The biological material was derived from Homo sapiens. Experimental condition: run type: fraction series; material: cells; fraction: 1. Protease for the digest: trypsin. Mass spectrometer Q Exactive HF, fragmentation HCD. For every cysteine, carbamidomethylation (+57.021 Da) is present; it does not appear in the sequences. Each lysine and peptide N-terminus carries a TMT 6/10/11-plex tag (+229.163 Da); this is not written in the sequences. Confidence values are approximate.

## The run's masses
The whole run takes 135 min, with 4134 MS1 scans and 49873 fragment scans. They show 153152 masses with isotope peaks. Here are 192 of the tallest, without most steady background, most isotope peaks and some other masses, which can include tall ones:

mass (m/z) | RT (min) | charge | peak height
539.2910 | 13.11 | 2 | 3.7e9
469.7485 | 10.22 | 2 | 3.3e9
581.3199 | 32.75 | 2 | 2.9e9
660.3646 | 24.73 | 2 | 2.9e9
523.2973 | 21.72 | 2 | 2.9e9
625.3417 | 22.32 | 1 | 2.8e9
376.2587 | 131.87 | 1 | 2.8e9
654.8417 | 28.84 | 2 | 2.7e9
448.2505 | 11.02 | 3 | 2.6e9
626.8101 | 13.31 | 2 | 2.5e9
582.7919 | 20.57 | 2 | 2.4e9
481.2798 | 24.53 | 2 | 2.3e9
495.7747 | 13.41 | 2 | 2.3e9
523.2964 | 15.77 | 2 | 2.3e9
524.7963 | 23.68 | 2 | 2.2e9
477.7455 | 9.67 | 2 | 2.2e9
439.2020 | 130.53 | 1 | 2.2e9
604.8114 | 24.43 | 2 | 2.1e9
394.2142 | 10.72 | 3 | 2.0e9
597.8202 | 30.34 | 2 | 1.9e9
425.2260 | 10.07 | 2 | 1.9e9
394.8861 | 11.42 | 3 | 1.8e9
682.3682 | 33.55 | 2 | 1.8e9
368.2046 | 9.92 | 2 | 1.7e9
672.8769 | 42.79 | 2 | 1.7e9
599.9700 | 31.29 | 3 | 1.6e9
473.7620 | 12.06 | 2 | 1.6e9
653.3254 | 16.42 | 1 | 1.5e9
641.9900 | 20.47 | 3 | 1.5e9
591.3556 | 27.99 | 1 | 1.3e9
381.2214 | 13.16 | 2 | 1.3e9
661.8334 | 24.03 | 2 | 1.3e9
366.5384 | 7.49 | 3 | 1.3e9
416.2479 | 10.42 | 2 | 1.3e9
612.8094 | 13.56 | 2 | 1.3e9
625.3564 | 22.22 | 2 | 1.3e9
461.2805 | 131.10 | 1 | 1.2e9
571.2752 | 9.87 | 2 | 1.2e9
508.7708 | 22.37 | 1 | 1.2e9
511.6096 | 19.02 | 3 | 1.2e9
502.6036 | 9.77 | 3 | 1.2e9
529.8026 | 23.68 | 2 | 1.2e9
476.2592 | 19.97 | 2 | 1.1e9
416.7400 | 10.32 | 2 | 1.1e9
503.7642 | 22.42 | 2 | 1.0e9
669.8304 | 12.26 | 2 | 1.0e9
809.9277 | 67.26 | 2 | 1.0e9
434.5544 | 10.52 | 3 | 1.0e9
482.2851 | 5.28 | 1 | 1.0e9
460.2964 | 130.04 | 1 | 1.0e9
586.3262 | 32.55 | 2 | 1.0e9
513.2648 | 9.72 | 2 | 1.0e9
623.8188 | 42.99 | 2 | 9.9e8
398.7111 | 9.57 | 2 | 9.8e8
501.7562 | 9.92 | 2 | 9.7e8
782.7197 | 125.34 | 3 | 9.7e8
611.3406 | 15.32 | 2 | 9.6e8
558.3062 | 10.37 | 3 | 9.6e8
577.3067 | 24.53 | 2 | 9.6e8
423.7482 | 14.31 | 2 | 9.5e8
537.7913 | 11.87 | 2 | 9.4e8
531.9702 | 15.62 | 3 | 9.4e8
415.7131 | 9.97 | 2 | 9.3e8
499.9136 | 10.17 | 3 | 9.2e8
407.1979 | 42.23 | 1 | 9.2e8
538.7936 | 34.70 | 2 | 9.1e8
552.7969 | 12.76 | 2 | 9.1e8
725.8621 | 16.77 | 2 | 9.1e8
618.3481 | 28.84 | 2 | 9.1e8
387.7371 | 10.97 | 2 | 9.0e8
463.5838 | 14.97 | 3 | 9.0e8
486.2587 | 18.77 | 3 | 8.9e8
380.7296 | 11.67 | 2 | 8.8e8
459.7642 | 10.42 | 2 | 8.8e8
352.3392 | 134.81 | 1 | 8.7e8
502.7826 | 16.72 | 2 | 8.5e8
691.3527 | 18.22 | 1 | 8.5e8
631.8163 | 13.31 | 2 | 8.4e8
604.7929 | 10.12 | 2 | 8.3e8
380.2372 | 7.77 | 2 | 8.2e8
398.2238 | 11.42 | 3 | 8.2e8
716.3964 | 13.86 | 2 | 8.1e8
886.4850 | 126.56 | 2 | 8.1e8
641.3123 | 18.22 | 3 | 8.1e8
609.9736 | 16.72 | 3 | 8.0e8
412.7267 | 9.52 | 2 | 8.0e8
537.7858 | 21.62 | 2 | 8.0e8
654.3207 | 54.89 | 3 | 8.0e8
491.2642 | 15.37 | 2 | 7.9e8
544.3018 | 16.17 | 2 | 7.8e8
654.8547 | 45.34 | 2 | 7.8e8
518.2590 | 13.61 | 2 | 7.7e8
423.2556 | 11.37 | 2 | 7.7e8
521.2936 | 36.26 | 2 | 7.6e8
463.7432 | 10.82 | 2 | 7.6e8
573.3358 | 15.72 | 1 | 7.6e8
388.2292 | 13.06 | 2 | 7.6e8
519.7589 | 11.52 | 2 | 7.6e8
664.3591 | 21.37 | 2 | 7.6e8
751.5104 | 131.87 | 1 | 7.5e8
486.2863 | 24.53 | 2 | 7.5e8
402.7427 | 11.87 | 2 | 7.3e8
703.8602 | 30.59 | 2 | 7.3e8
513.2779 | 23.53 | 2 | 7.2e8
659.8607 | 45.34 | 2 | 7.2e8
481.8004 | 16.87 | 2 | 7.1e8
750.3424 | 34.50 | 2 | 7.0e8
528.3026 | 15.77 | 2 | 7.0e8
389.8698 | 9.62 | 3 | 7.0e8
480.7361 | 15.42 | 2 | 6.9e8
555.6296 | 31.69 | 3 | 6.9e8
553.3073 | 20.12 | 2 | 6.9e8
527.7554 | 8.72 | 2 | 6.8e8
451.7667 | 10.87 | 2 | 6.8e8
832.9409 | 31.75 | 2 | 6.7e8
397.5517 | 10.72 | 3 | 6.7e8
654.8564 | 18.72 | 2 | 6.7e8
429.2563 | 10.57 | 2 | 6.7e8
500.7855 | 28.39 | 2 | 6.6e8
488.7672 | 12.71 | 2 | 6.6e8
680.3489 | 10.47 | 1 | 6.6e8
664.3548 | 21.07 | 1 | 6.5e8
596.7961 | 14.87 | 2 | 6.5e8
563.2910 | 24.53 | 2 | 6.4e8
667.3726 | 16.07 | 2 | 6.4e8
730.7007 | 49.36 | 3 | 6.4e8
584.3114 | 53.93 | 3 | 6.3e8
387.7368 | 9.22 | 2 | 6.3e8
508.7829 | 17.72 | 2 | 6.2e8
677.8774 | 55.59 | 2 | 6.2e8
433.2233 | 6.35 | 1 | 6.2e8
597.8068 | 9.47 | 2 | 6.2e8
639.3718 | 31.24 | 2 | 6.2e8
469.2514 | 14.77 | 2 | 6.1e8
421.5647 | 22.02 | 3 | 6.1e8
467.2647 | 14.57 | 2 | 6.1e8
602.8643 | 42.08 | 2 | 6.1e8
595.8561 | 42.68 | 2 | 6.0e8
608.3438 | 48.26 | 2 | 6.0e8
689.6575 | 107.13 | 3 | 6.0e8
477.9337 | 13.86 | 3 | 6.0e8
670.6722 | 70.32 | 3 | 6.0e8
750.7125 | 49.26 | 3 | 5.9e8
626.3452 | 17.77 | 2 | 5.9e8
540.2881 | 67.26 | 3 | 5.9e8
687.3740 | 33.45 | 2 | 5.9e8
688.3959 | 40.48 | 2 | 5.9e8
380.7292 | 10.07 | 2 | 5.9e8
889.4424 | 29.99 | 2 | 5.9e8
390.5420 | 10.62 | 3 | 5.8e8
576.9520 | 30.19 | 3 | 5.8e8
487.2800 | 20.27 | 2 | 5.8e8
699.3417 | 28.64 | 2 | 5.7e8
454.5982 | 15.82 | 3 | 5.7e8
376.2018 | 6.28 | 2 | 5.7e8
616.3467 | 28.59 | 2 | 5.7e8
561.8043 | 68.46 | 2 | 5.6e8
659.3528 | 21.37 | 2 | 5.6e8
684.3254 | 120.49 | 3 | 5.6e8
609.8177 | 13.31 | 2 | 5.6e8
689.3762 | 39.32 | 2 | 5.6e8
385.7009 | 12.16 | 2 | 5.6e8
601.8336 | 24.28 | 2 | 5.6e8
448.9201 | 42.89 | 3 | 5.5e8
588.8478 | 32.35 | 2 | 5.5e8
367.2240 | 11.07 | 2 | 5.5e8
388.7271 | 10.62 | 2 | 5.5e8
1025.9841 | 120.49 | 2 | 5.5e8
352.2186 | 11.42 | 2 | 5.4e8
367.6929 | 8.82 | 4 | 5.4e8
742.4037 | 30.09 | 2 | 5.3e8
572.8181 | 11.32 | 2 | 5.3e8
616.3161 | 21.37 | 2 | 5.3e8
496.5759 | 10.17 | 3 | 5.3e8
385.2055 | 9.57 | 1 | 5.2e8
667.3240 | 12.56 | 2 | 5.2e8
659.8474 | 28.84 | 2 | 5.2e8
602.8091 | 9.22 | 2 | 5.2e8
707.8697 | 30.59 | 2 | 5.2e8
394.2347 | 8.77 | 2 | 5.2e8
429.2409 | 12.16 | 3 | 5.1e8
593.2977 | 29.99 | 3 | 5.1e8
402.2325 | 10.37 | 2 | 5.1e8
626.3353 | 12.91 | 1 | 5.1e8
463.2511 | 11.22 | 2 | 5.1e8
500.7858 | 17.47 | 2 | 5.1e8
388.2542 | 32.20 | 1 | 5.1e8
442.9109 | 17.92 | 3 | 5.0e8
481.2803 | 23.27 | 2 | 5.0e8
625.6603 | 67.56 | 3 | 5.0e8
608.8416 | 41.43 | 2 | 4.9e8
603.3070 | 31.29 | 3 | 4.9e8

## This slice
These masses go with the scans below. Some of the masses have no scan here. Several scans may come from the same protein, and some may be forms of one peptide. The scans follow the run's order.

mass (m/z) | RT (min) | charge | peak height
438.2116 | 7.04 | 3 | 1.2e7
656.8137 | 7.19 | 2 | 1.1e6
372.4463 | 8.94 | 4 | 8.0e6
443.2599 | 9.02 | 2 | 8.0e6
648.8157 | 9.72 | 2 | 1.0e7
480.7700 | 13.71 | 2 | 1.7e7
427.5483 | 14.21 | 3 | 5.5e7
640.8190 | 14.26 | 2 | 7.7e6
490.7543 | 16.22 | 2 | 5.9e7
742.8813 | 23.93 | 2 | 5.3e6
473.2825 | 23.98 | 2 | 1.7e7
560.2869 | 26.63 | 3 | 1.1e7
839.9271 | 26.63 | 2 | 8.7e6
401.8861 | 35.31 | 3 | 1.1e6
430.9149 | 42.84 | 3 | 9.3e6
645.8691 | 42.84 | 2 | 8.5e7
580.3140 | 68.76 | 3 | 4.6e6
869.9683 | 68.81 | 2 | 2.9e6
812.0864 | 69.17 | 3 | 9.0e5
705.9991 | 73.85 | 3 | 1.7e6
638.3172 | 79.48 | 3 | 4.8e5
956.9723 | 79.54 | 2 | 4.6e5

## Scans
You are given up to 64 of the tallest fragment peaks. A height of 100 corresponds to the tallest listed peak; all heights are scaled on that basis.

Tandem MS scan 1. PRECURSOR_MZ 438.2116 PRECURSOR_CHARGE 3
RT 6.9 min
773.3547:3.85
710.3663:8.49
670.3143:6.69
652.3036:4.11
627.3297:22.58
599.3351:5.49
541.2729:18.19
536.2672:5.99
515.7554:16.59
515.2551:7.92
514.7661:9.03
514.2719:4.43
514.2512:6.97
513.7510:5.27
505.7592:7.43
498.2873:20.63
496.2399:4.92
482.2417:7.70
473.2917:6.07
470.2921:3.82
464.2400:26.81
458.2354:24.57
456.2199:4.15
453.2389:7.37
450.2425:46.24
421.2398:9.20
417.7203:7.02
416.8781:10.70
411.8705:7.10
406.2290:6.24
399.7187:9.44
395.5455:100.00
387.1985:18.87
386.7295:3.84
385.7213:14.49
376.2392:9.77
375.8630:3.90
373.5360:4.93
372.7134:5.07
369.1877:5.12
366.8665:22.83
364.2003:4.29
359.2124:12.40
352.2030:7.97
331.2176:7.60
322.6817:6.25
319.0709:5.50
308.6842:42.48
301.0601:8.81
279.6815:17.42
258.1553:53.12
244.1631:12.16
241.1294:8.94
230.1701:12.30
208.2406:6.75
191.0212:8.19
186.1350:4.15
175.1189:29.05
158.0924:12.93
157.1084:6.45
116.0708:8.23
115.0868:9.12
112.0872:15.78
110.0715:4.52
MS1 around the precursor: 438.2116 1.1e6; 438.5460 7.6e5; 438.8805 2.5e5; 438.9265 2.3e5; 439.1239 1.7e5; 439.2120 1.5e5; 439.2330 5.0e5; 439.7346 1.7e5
Call: EREM(+15.99)AEM(+15.99)R
Assignment confidence: 98%
Protein: Prelamin-A/C (LMNA, P02545)
Marked peaks: {"y2-CH4SO+": 258.1553, "y1+": 175.1189, "y4-CH4SO+": 458.2354, "b3-NH3+": 627.3297, "b2-NH3+": 498.2873, "b4-H2O++": 387.1985, "imm. R-NH3": 112.0872, "y1-NH3+": 158.0924, "b1+": 359.2124, "cleaved tag": 230.1701, "parent-CH4SO+++": 416.8781, "a1+": 331.2176, "y1-H2O+": 157.1084, "b3++": 322.6817, "b6++": 496.2399}

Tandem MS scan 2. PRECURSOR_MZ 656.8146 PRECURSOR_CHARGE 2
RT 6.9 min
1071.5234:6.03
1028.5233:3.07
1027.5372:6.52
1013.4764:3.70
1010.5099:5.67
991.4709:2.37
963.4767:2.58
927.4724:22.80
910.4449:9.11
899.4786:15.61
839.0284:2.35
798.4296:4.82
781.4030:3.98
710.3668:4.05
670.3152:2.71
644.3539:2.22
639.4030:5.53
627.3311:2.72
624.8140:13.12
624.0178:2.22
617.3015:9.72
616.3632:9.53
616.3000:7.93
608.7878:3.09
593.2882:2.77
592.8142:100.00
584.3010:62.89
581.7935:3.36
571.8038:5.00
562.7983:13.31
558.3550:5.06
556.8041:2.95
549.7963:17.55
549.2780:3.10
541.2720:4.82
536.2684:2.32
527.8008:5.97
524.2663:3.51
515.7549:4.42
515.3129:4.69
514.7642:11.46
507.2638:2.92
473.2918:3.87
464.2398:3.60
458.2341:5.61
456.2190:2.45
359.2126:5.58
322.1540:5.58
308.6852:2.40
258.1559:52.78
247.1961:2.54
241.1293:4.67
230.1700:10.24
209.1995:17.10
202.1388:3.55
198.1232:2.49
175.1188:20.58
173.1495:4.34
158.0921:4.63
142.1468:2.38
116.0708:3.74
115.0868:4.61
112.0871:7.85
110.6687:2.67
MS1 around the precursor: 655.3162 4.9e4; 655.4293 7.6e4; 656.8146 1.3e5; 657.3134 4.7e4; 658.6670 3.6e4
Call: EREM(+15.99)AEM(+15.99)R
Assignment confidence: 90%
Protein: Prelamin-A/C (LMNA, P02545)
Marked peaks: {"y2-CH4SO+": 258.1559, "b6-CH4SO+": 927.4724, "y1+": 175.1188, "parent-CH4SO++": 624.8140, "cleaved tag": 230.1700, "a3+": 616.3632, "imm. R-NH3": 112.0871, "y4-CH4SO+": 458.2341, "b1+": 359.2126, "y2+": 322.1540, "b5-CH4SO+": 798.4296, "b2+": 515.3129, "y1-NH3+": 158.0921, "b3-NH3+": 627.3311, "a6+": 963.4767, "b6+": 991.4709, "b3+": 644.3539}

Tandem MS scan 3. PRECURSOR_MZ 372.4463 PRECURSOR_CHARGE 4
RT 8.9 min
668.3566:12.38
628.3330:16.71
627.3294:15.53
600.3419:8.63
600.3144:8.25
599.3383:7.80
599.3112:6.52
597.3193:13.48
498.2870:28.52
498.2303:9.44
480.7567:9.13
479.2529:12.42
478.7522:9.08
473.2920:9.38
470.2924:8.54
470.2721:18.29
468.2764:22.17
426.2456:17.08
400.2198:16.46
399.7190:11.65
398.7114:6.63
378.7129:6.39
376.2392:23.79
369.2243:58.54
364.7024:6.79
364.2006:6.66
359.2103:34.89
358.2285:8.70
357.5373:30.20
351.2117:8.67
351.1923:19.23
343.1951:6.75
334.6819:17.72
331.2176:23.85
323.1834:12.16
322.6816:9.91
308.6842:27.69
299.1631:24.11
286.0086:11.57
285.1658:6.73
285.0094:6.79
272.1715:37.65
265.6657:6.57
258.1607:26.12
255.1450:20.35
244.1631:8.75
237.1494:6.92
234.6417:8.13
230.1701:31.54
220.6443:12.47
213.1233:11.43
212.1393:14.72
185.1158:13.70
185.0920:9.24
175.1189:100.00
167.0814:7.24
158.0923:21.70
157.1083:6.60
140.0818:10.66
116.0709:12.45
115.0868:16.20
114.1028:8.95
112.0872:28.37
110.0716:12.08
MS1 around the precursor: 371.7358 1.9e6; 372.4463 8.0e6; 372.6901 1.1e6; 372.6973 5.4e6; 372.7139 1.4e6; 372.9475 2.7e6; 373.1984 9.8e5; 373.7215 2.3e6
Call: LEDNPSSGSPPR with an M+2 precursor
Assignment confidence: 55%
Protein: CTD small phosphatase-like protein 2 (CTDSPL2, Q05D32), if the peptide is right
Marked peaks: {"y1+": 175.1189, "y3+": 369.2243, "y2+": 272.1715, "cleaved tag": 230.1701, "imm. R-NH3": 112.0872, "y1-NH3+": 158.0923, "y2-NH3+": 255.1450, "y3++": 185.1158, "y10-H2O++": 498.2303, "y3-H2O+": 351.2117, "y6+": 600.3144, "y1-H2O+": 157.1083}

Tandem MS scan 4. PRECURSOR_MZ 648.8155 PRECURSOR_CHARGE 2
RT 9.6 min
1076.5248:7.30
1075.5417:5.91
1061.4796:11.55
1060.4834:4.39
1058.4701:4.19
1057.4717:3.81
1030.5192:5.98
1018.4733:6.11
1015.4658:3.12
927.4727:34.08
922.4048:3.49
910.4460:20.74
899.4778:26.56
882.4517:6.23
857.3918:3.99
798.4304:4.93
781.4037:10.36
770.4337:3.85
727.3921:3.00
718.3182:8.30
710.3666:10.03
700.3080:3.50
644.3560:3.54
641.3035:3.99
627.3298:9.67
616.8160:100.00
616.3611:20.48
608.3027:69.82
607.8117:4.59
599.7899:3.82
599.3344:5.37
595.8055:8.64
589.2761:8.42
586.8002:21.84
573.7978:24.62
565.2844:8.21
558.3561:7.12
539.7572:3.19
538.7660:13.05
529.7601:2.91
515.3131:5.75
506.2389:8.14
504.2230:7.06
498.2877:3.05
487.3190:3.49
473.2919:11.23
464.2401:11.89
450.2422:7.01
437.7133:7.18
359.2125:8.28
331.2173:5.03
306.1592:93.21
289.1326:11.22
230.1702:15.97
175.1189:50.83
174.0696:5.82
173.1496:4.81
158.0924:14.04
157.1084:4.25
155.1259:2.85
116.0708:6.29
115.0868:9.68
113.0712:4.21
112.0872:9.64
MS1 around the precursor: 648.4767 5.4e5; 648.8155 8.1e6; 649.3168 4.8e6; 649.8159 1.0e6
Compared with scan 2, the neutral mass is about 16.00 Da lighter. Recurring here: scan 2's b1+, b2+, b3+ and y1+. Moved by the same mass: scan 2's y2+ to 306.1592.
Call: EREM(+15.99)AEMR
Assignment confidence: 99%
Protein: Prelamin-A/C (LMNA, P02545)
Marked peaks: {"parent-CH4SO++": 616.8160, "y2+": 306.1592, "y1+": 175.1189, "b6-CH4SO+": 927.4727, "a3+": 616.3611, "cleaved tag": 230.1702, "y1-NH3+": 158.0924, "y2-NH3+": 289.1326, "b3-NH3+": 627.3298, "imm. R-NH3": 112.0872, "y5-CH4SO+": 589.2761, "y6-CH4SO+": 718.3182, "b1+": 359.2125, "y4+": 506.2389, "internal REM(+15.99)A": 504.2230, "b2+": 515.3131, "a1+": 331.2173, "b5-CH4SO+": 798.4304, "y1-H2O+": 157.1084, "b3+": 644.3560, "a2+": 487.3190, "b2-NH3+": 498.2877, "b4-CH4SO+": 727.3921}

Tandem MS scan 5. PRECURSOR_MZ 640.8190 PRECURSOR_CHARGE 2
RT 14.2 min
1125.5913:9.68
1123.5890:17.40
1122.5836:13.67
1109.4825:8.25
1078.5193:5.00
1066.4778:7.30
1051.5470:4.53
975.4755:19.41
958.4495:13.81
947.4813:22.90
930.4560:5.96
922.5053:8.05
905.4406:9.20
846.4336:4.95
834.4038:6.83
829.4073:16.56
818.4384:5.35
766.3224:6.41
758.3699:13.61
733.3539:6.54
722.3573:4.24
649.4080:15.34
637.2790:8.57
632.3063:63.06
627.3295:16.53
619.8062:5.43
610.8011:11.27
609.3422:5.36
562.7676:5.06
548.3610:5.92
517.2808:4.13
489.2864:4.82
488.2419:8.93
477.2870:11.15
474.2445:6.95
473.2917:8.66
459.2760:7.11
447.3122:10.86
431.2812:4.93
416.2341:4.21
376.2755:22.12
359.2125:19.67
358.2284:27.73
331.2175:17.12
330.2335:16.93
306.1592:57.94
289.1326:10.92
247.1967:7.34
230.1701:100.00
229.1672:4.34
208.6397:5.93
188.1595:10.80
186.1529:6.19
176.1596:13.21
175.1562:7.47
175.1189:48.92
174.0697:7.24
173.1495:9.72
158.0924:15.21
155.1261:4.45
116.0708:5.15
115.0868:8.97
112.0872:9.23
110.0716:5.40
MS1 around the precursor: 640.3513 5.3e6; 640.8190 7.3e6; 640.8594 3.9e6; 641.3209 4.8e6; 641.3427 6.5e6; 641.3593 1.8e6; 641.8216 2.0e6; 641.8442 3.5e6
Against scan 4, this peptide measures about 15.99 Da lighter. Shared peaks include scan 4's b1+, y1+ and y2+.
Call: EREMAEMR
Assignment confidence: 99%
Protein: Prelamin-A/C (LMNA, P02545)
Marked peaks: {"cleaved tag": 230.1701, "parent-NH3++": 632.3063, "y2+": 306.1592, "y1+": 175.1189, "a6+": 947.4813, "b1+": 359.2125, "b6+": 975.4755, "a1+": 331.2175, "b5-NH3+": 829.4073, "b3-NH3+": 627.3295, "y1-NH3+": 158.0924, "b6-NH3+": 958.4495, "b4-NH3+": 758.3699, "y2-NH3+": 289.1326, "imm. R-NH3": 112.0872, "b6++": 488.2419, "y5+": 637.2790, "y6+": 766.3224, "a5+": 818.4384, "b5+": 846.4336}

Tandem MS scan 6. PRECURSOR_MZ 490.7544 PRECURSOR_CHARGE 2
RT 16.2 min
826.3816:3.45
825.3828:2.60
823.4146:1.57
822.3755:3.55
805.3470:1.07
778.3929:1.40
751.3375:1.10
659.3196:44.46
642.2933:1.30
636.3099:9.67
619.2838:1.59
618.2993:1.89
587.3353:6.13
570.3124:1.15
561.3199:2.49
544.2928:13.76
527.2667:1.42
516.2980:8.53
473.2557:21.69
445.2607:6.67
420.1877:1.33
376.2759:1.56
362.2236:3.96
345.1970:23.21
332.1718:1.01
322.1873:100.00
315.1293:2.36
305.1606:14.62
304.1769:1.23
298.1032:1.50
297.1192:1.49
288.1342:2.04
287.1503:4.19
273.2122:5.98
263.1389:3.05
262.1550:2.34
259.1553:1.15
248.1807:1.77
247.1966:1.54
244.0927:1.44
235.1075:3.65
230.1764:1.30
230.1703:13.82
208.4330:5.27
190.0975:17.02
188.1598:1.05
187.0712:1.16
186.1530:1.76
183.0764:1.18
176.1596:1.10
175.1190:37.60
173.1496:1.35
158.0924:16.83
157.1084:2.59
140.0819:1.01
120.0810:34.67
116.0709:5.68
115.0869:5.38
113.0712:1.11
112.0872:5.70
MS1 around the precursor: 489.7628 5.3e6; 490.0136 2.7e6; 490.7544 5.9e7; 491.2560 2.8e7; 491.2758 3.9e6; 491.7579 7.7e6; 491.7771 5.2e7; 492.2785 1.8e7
Call: AADGDFR
Assignment confidence: 75%
Protein: B-cell lymphoma/leukemia 11B (BCL11B, Q9C0K0), if the peptide is right
Marked peaks: {"y2+": 322.1873, "b5+": 659.3196, "y1+": 175.1190, "imm. F": 120.0810, "y1-NH3+": 158.0924, "y2-NH3+": 305.1606, "cleaved tag": 230.1703, "b4+": 544.2928, "a4+": 516.2980, "a1+": 273.2122, "imm. R-NH3": 112.0872, "y1-H2O+": 157.1084, "internal ADG": 244.0927, "y3-NH3+": 420.1877, "y2-H2O+": 304.1769, "internal AD": 187.0712}

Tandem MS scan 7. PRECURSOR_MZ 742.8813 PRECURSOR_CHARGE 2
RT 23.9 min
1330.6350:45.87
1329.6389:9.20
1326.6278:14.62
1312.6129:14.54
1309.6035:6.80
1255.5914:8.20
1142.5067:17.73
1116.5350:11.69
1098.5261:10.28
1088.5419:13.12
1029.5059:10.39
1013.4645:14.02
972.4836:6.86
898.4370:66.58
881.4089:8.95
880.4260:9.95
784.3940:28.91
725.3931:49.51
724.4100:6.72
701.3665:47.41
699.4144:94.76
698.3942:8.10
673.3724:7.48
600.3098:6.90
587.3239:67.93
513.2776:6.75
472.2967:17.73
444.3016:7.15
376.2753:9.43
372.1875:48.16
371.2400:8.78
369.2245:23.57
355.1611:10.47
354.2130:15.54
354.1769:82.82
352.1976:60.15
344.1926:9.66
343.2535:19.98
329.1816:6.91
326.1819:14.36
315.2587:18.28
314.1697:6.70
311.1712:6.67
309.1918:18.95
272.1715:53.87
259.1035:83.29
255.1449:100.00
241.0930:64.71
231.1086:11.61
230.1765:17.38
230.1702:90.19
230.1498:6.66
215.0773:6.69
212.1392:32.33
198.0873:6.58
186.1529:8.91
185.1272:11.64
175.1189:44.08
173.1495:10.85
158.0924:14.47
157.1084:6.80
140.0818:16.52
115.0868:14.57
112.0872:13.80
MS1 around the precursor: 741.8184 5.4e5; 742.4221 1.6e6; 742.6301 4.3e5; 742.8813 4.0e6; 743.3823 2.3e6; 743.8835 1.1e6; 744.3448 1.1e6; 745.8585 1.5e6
Call: LEDNPSSGSPPR
Assignment confidence: 99%
Protein: CTD small phosphatase-like protein 2 (CTDSPL2, Q05D32)
Marked peaks: {"y2-NH3+": 255.1449, "cleaved tag": 230.1702, "b3+": 587.3239, "y9+": 898.4370, "y3-NH3+": 352.1976, "y2+": 272.1715, "b4+": 701.3665, "y1+": 175.1189, "y8+": 784.3940, "y3+": 369.2245, "b1+": 343.2535, "a1+": 315.2587, "b2+": 472.2967, "y11+": 1142.5067, "y1-NH3+": 158.0924, "y10+": 1013.4645, "imm. R-NH3": 112.0872, "a9+": 1088.5419, "b9+": 1116.5350, "b8+": 1029.5059, "b9-H2O+": 1098.5261, "y9-H2O+": 880.4260, "y9-NH3+": 881.4089, "a4+": 673.3724, "a2+": 444.3016, "y6+": 600.3098, "b7+": 972.4836, "y1-H2O+": 157.1084, "y5+": 513.2776}

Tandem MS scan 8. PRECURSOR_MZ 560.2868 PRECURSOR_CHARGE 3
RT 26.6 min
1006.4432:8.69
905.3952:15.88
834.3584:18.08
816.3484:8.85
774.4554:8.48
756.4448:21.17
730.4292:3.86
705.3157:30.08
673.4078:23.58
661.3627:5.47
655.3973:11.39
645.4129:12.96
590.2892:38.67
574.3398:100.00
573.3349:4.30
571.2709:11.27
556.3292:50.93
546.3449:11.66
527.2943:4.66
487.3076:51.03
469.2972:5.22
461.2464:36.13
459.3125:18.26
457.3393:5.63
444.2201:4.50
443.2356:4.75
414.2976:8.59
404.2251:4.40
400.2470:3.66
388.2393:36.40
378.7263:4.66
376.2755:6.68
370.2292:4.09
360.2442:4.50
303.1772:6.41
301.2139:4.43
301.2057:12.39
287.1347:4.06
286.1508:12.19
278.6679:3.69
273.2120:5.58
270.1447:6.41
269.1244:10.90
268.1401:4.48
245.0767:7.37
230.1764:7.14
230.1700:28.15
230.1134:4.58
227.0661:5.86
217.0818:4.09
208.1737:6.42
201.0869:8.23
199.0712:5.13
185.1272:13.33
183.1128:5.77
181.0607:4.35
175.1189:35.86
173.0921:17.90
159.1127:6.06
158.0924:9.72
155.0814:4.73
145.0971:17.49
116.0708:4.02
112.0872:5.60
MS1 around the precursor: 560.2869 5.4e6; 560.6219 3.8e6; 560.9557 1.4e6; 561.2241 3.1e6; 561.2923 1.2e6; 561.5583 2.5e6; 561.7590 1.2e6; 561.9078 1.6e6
Call: ASVSVTAEDEGTQR
Assignment confidence: 99%
Protein: Intercellular adhesion molecule 1 (ICAM1, P05362)
Marked peaks: {"b4+": 574.3398, "b3+": 487.3076, "b4-H2O+": 556.3292, "y5+": 590.2892, "b2+": 388.2393, "y4+": 461.2464, "y1+": 175.1189, "y6+": 705.3157, "cleaved tag": 230.1700, "b5+": 673.4078, "b6-H2O+": 756.4448, "a3+": 459.3125, "y7+": 834.3584, "internal TA": 173.0921, "internal TA-CO": 145.0971, "y8+": 905.3952, "a5+": 645.4129, "b1+": 301.2057, "y2-NH3+": 286.1508, "a4+": 546.3449, "b5-H2O+": 655.3973, "y1-NH3+": 158.0924, "y7-H2O+": 816.3484, "y9+": 1006.4432, "b6+": 774.4554, "internal AE": 201.0869, "internal ED": 245.0767, "y2+": 303.1772, "internal ED-H2O": 227.0661, "imm. R-NH3": 112.0872, "a1+": 273.2120, "b3-H2O+": 469.2972, "y4-H2O+": 443.2356, "internal TA-H2O": 155.0814, "internal TQ": 230.1134, "a2+": 360.2442, "y4-NH3+": 444.2201, "y3+": 404.2251, "internal ED-CO": 217.0818, "b2-H2O+": 370.2292, "y5-NH3++": 287.1347}

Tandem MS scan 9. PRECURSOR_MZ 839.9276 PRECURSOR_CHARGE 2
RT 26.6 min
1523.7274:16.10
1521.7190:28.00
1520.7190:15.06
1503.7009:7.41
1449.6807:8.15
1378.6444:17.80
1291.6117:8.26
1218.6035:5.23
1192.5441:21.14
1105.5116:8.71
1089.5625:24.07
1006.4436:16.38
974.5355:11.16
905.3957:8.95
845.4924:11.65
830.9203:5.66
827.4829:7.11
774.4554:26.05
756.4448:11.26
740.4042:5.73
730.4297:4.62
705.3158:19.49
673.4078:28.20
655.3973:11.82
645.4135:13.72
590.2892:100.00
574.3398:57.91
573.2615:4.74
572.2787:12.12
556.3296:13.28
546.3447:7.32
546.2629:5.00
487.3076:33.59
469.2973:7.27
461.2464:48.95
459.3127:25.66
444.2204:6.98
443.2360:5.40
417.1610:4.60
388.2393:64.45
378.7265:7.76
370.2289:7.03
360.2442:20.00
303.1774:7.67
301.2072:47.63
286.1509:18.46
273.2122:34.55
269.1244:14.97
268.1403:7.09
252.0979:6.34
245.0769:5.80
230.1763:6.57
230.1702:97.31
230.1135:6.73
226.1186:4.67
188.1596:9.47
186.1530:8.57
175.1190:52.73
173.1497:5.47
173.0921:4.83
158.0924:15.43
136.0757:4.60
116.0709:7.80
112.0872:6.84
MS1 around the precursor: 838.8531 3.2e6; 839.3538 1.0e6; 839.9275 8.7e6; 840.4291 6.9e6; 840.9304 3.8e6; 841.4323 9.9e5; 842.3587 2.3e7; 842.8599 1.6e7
The same neutral mass as scan 8, at another charge and at about the same time. Shared peaks include scan 8's b6+, y1+, y2+, y4+, y5+, y6+, y8+ and y9+.
Call: ASVSVTAEDEGTQR
Assignment confidence: 99%
Protein: Intercellular adhesion molecule 1 (ICAM1, P05362)
Marked peaks: {"y5+": 590.2892, "cleaved tag": 230.1702, "b2+": 388.2393, "b4+": 574.3398, "y1+": 175.1190, "y4+": 461.2464, "b1+": 301.2072, "a1+": 273.2122, "b3+": 487.3076, "b5+": 673.4078, "b6+": 774.4554, "a3+": 459.3127, "b9+": 1089.5625, "y11+": 1192.5441, "a2+": 360.2442, "y6+": 705.3158, "y2-NH3+": 286.1509, "y13+": 1378.6444, "y9+": 1006.4436, "y1-NH3+": 158.0924, "a5+": 645.4135, "b4-H2O+": 556.3296, "y5-H2O+": 572.2787, "b5-H2O+": 655.3973, "b7+": 845.4924, "b6-H2O+": 756.4448, "b8+": 974.5355, "y8+": 905.3957, "y10+": 1105.5116, "y12+": 1291.6117, "y2+": 303.1774, "a4+": 546.3447, "b3-H2O+": 469.2973, "b7-H2O+": 827.4829, "b2-H2O+": 370.2289, "y4-NH3+": 444.2204, "imm. R-NH3": 112.0872, "internal TQ": 230.1135, "internal ED": 245.0769, "parent-H2O++": 830.9203, "y4-H2O+": 443.2360, "b10+": 1218.6035, "internal TA": 173.0921, "y5-NH3+": 573.2615, "internal TAED": 417.1610}

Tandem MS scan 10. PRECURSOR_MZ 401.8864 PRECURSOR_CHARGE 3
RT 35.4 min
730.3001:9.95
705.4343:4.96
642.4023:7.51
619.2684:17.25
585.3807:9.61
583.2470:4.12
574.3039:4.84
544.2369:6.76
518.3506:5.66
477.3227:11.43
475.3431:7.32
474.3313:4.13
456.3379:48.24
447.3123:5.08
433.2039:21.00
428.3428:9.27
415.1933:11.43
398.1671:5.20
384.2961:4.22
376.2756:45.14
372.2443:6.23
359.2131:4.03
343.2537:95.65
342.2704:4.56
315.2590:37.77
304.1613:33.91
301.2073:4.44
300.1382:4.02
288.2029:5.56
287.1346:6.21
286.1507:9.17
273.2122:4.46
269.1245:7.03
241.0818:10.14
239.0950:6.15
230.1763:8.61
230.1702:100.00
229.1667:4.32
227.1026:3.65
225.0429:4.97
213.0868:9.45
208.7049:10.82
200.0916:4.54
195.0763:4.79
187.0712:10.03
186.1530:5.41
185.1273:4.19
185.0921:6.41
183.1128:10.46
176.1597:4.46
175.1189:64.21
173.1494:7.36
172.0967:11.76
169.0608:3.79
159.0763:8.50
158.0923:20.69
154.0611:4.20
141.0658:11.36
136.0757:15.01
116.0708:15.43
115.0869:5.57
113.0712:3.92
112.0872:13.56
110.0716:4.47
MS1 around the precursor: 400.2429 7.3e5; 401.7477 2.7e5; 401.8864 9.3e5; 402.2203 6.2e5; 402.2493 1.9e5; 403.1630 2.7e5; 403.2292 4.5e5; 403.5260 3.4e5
Call: LLEGEEER
Assignment confidence: 99%
Protein: Prelamin-A/C (LMNA, P02545) (or a close relative)
Marked peaks: {"cleaved tag": 230.1702, "b1+": 343.2537, "y1+": 175.1189, "b2+": 456.3379, "a1+": 315.2590, "y2+": 304.1613, "y3+": 433.2039, "y1-NH3+": 158.0923, "y5+": 619.2684, "imm. R-NH3": 112.0872, "y3-H2O+": 415.1933, "internal EG": 187.0712, "y6-H2O+": 730.3001, "b3+": 585.3807, "a2+": 428.3428, "y2-H2O+": 286.1507, "internal EG-CO": 159.0763, "b4+": 642.4023, "y4-H2O+": 544.2369, "y2-NH3+": 287.1346, "internal EG-H2O": 169.0608}

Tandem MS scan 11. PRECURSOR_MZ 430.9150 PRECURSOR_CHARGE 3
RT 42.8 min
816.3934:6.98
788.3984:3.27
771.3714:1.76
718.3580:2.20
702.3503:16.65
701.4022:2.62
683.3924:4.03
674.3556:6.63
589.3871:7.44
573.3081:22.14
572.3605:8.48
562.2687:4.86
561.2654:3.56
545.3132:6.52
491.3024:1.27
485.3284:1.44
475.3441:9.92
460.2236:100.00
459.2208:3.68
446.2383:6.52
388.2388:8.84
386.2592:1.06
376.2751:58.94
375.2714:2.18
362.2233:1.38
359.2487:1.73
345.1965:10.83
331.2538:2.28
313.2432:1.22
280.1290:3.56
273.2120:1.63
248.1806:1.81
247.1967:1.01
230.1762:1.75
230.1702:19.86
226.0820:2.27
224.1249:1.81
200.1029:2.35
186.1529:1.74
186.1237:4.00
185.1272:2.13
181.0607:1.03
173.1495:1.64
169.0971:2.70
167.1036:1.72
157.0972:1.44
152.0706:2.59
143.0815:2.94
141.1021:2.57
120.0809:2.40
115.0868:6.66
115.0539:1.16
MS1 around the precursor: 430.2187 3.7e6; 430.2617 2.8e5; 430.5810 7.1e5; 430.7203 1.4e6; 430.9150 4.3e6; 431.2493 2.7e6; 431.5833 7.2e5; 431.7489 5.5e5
Call: DDLENVK
Assignment confidence: 99%
Protein: Integrin beta-1 (ITGB1, P05556)
Marked peaks: {"b2+": 460.2236, "y1+": 376.2751, "b3+": 573.3081, "cleaved tag": 230.1702, "b4+": 702.3503, "b1+": 345.1965, "y2+": 475.3441, "y3-NH3+": 572.3605, "y3+": 589.3871, "b5+": 816.3934, "a4+": 674.3556, "a3+": 545.3132, "a5+": 788.3984, "y4-NH3+": 701.4022, "y1-NH3+": 359.2487}

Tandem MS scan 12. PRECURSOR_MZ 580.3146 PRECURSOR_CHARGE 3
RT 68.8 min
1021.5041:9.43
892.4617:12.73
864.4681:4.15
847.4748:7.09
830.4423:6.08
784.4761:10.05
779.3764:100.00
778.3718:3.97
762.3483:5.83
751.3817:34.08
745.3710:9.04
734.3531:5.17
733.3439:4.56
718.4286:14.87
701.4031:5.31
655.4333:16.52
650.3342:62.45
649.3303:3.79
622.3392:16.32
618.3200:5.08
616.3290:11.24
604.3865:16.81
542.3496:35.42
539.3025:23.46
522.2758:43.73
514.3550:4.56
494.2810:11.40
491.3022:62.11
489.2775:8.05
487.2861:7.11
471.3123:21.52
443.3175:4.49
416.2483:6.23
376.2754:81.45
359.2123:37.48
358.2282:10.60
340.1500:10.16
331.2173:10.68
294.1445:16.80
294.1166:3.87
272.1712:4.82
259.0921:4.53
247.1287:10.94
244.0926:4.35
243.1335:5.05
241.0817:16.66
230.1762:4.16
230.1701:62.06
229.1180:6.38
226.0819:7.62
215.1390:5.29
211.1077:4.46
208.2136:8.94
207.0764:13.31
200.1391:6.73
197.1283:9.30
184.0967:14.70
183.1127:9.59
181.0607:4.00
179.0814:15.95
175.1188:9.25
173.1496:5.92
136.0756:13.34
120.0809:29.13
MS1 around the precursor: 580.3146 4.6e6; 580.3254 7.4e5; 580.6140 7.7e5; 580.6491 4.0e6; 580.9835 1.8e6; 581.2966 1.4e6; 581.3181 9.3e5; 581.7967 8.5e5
Call: EYQEIENLDK
Assignment confidence: 99%
Protein: ASNSD1 upstream open reading frame protein (ASDURF, L0R819)
Marked peaks: {"b4+": 779.3764, "y1+": 376.2754, "b3+": 650.3342, "y2+": 491.3022, "cleaved tag": 230.1701, "b2+": 522.2758, "b1+": 359.2123, "a4+": 751.3817, "y3+": 604.3865, "a3+": 622.3392, "y4+": 718.4286, "imm. Y": 136.0756, "b5+": 892.4617, "a2+": 494.2810, "a1+": 331.2173, "b6+": 1021.5041, "internal EN-H2O": 226.0819, "y5+": 847.4748, "internal LD": 229.1180, "y5-NH3+": 830.4423, "b4-NH3+": 762.3483, "y4-NH3+": 701.4031, "internal EI-CO": 215.1390, "internal EI": 243.1335, "internal EN": 244.0926, "a5+": 864.4681}

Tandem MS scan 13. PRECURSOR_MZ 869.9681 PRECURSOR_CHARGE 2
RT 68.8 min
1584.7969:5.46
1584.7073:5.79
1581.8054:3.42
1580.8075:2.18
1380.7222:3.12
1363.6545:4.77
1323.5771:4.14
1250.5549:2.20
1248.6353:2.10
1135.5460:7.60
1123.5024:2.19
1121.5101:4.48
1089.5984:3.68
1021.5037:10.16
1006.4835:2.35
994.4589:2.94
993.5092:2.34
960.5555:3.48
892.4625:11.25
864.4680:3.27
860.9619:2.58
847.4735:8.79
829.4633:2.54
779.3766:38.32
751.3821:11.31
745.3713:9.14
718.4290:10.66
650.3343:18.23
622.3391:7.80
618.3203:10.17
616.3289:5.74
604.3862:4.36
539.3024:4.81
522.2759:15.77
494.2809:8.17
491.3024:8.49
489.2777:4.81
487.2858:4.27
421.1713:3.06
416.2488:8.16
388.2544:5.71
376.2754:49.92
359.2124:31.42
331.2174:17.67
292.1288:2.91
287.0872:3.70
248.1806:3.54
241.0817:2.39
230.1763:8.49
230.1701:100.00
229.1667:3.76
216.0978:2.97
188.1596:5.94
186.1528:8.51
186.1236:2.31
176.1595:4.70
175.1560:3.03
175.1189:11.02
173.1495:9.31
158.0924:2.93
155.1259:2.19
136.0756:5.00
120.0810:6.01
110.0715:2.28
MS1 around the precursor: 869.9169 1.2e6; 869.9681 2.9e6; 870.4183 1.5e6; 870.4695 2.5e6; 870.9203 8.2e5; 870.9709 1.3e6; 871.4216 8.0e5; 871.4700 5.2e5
The same neutral mass as scan 12, in a different charge state and at about the same time. Shared peaks include that scan's b4+, b5+, b6+, y1+, y2+, y3+, y4+ and y5+.
Call: EYQEIENLDK
Assignment confidence: 99%
Protein: ASNSD1 upstream open reading frame protein (ASDURF, L0R819)
Marked peaks: {"cleaved tag": 230.1701, "y1+": 376.2754, "b4+": 779.3766, "b1+": 359.2124, "b3+": 650.3343, "a1+": 331.2174, "b2+": 522.2759, "a4+": 751.3821, "b5+": 892.4625, "y4+": 718.4290, "b6+": 1021.5037, "y5+": 847.4735, "y2+": 491.3024, "a2+": 494.2809, "a3+": 622.3391, "b7+": 1135.5460, "imm. Y": 136.0756, "b9+": 1363.6545, "y3+": 604.3862, "y7+": 1089.5984, "y6+": 960.5555, "a5+": 864.4680, "y9+": 1380.7222, "internal YQE": 421.1713, "internal YQ": 292.1288, "parent-H2O++": 860.9619, "y5-H2O+": 829.4633, "a6+": 993.5092, "b8+": 1248.6353}

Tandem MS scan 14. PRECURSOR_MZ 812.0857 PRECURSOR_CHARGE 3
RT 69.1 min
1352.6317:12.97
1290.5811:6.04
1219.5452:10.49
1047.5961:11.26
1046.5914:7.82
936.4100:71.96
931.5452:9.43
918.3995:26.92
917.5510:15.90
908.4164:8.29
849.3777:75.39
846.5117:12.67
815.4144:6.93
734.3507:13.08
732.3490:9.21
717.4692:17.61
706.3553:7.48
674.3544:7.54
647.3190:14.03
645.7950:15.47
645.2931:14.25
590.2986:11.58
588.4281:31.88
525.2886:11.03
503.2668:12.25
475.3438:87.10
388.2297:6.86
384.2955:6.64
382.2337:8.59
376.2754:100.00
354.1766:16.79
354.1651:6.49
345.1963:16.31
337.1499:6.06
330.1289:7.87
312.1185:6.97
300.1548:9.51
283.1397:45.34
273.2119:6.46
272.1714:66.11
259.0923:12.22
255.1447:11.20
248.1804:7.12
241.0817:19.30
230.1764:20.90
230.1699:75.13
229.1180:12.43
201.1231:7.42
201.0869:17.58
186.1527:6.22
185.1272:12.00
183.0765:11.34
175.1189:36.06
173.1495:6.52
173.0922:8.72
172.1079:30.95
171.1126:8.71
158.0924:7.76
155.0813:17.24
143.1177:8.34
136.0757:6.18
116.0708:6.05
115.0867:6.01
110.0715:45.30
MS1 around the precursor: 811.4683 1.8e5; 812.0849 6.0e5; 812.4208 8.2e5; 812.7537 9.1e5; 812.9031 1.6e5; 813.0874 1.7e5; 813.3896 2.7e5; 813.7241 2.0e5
Call: N(+0.98)GTSGSDSPGQAVEAEEIVK
Assignment confidence: 99%
Protein: CTD small phosphatase-like protein 2 (CTDSPL2, Q05D32)
Marked peaks: {"y1+": 376.2754, "y2+": 475.3438, "b7+": 849.3777, "cleaved tag": 230.1699, "b8+": 936.4100, "internal PGQ": 283.1397, "y3+": 588.4281, "b8-H2O+": 918.3995, "internal EE-H2O": 241.0817, "y4+": 717.4692, "internal EA": 201.0869, "internal PG": 155.0813, "internal PGQA": 354.1766, "b1+": 345.1963, "y6+": 917.5510, "b5+": 647.3190, "b6+": 734.3507, "y5+": 846.5117, "internal VE": 229.1180, "b3+": 503.2668, "internal EE": 259.0923, "b4+": 590.2986, "internal EA-H2O": 183.0765, "internal AVE": 300.1548, "internal EA-CO": 173.0922, "internal AV": 171.1126, "internal AV-CO": 143.1177, "a8+": 908.4164, "internal EAE": 330.1289, "y7+": 1046.5914, "a6+": 706.3553, "internal VE-CO": 201.1231, "internal EAE-H2O": 312.1185}

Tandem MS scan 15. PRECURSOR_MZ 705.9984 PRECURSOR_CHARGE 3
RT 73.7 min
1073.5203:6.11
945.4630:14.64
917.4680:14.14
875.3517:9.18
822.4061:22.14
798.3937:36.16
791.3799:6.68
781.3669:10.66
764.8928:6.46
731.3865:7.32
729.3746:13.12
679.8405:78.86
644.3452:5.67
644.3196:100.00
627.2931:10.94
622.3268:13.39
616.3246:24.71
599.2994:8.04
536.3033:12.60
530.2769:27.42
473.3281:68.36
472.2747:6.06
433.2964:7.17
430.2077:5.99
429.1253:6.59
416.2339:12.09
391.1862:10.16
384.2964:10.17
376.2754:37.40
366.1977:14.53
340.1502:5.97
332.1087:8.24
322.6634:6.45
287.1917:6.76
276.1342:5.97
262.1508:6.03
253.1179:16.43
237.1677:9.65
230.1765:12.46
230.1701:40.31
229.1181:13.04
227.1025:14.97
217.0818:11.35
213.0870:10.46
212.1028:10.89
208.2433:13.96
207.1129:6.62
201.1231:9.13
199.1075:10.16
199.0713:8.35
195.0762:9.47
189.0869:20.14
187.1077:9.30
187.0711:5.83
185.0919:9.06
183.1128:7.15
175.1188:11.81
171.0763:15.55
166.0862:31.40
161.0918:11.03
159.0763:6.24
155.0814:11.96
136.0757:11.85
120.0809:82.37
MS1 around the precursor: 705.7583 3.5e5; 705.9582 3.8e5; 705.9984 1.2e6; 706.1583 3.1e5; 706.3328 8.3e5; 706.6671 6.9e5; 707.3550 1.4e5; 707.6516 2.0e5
Call: no confident match

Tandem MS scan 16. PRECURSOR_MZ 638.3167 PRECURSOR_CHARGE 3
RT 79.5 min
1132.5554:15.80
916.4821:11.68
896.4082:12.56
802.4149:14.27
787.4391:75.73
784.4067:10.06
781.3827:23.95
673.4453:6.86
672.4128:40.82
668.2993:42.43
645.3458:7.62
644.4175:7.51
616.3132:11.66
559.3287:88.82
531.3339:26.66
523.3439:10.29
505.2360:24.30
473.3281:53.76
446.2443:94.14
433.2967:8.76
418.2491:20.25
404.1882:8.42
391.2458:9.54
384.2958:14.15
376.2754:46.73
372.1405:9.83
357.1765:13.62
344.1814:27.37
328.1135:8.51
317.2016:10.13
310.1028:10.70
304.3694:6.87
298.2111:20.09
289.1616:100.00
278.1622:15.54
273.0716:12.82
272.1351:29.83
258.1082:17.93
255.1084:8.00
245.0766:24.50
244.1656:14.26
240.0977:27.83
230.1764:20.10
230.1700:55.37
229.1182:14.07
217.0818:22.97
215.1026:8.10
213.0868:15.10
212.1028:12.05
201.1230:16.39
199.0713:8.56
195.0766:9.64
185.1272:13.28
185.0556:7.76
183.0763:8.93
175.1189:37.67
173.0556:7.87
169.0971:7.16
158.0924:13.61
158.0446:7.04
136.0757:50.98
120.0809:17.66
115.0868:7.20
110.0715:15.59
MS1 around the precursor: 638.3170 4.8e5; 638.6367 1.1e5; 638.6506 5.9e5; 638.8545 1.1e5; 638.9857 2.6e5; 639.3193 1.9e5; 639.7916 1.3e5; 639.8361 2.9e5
Call: SEILDETDLYTDNR
Assignment confidence: 99%
Protein: Metal transporter CNNM2 (CNNM2, Q9H8M5) (or a close relative)
Marked peaks: {"y2+": 289.1616, "b2+": 446.2443, "b3+": 559.3287, "b5+": 787.4391, "cleaved tag": 230.1700, "imm. Y": 136.0757, "y5+": 668.2993, "b4+": 672.4128, "y1+": 175.1189, "y2-NH3+": 272.1351, "a3+": 531.3339, "internal DE": 245.0766, "y4+": 505.2360, "y6+": 781.3827, "internal TD": 217.0818, "a2+": 418.2491, "internal LD-CO": 201.1230, "b8+": 1132.5554, "internal LD": 229.1182, "y1-NH3+": 158.0924, "y7+": 896.4082, "b6+": 916.4821, "b1+": 317.2016, "internal TD-H2O": 199.0713, "y3+": 404.1882, "a4+": 644.4175}

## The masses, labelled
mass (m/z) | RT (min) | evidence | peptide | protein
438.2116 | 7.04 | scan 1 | EREM(+15.99)AEM(+15.99)R | LMNA
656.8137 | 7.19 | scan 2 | EREM(+15.99)AEM(+15.99)R | LMNA
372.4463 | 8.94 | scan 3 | LEDNPSSGSPPR with an M+2 precursor (uncertain) | CTDSPL2, if the peptide is right
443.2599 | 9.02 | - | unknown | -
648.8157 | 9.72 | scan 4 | EREM(+15.99)AEMR | LMNA
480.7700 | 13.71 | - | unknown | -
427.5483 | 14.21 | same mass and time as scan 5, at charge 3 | EREMAEMR | LMNA
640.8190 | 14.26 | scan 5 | EREMAEMR | LMNA
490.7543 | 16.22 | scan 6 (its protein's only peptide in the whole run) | AADGDFR (uncertain) | BCL11B, if the peptide is right (rests on one peptide)
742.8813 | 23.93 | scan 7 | LEDNPSSGSPPR | CTDSPL2
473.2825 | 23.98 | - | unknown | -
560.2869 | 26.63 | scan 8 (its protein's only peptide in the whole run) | ASVSVTAEDEGTQR | ICAM1 (rests on one peptide)
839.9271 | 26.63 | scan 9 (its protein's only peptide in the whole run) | ASVSVTAEDEGTQR | ICAM1 (rests on one peptide)
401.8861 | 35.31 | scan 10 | LLEGEEER | LMNA (or a close relative)
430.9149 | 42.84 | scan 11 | DDLENVK | ITGB1
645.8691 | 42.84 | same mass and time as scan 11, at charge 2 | DDLENVK | ITGB1
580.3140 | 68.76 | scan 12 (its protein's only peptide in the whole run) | EYQEIENLDK | ASDURF (rests on one peptide)
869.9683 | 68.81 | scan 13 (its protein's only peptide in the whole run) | EYQEIENLDK | ASDURF (rests on one peptide)
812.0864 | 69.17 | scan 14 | N(+0.98)GTSGSDSPGQAVEAEEIVK | CTDSPL2
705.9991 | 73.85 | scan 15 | unknown | -
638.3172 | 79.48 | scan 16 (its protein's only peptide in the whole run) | SEILDETDLYTDNR | CNNM2 (or a close relative) (rests on one peptide)
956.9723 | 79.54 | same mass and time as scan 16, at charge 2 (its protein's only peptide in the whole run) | SEILDETDLYTDNR | CNNM2 (or a close relative) (rests on one peptide)

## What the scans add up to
- Scans 1, 2, 4, 5 and 10: 2 peptides of Prelamin-A/C (LMNA, P02545). These scans cover residues 342-349 and 379-386 of its 664 residues. 1 of the peptides could also come from a close relative.
- Scans 7 and 14: 2 peptides of CTD small phosphatase-like protein 2 (CTDSPL2, Q05D32). These scans cover residues 126-137 and 158-177 of its 466 residues. Scan 3 may belong here too.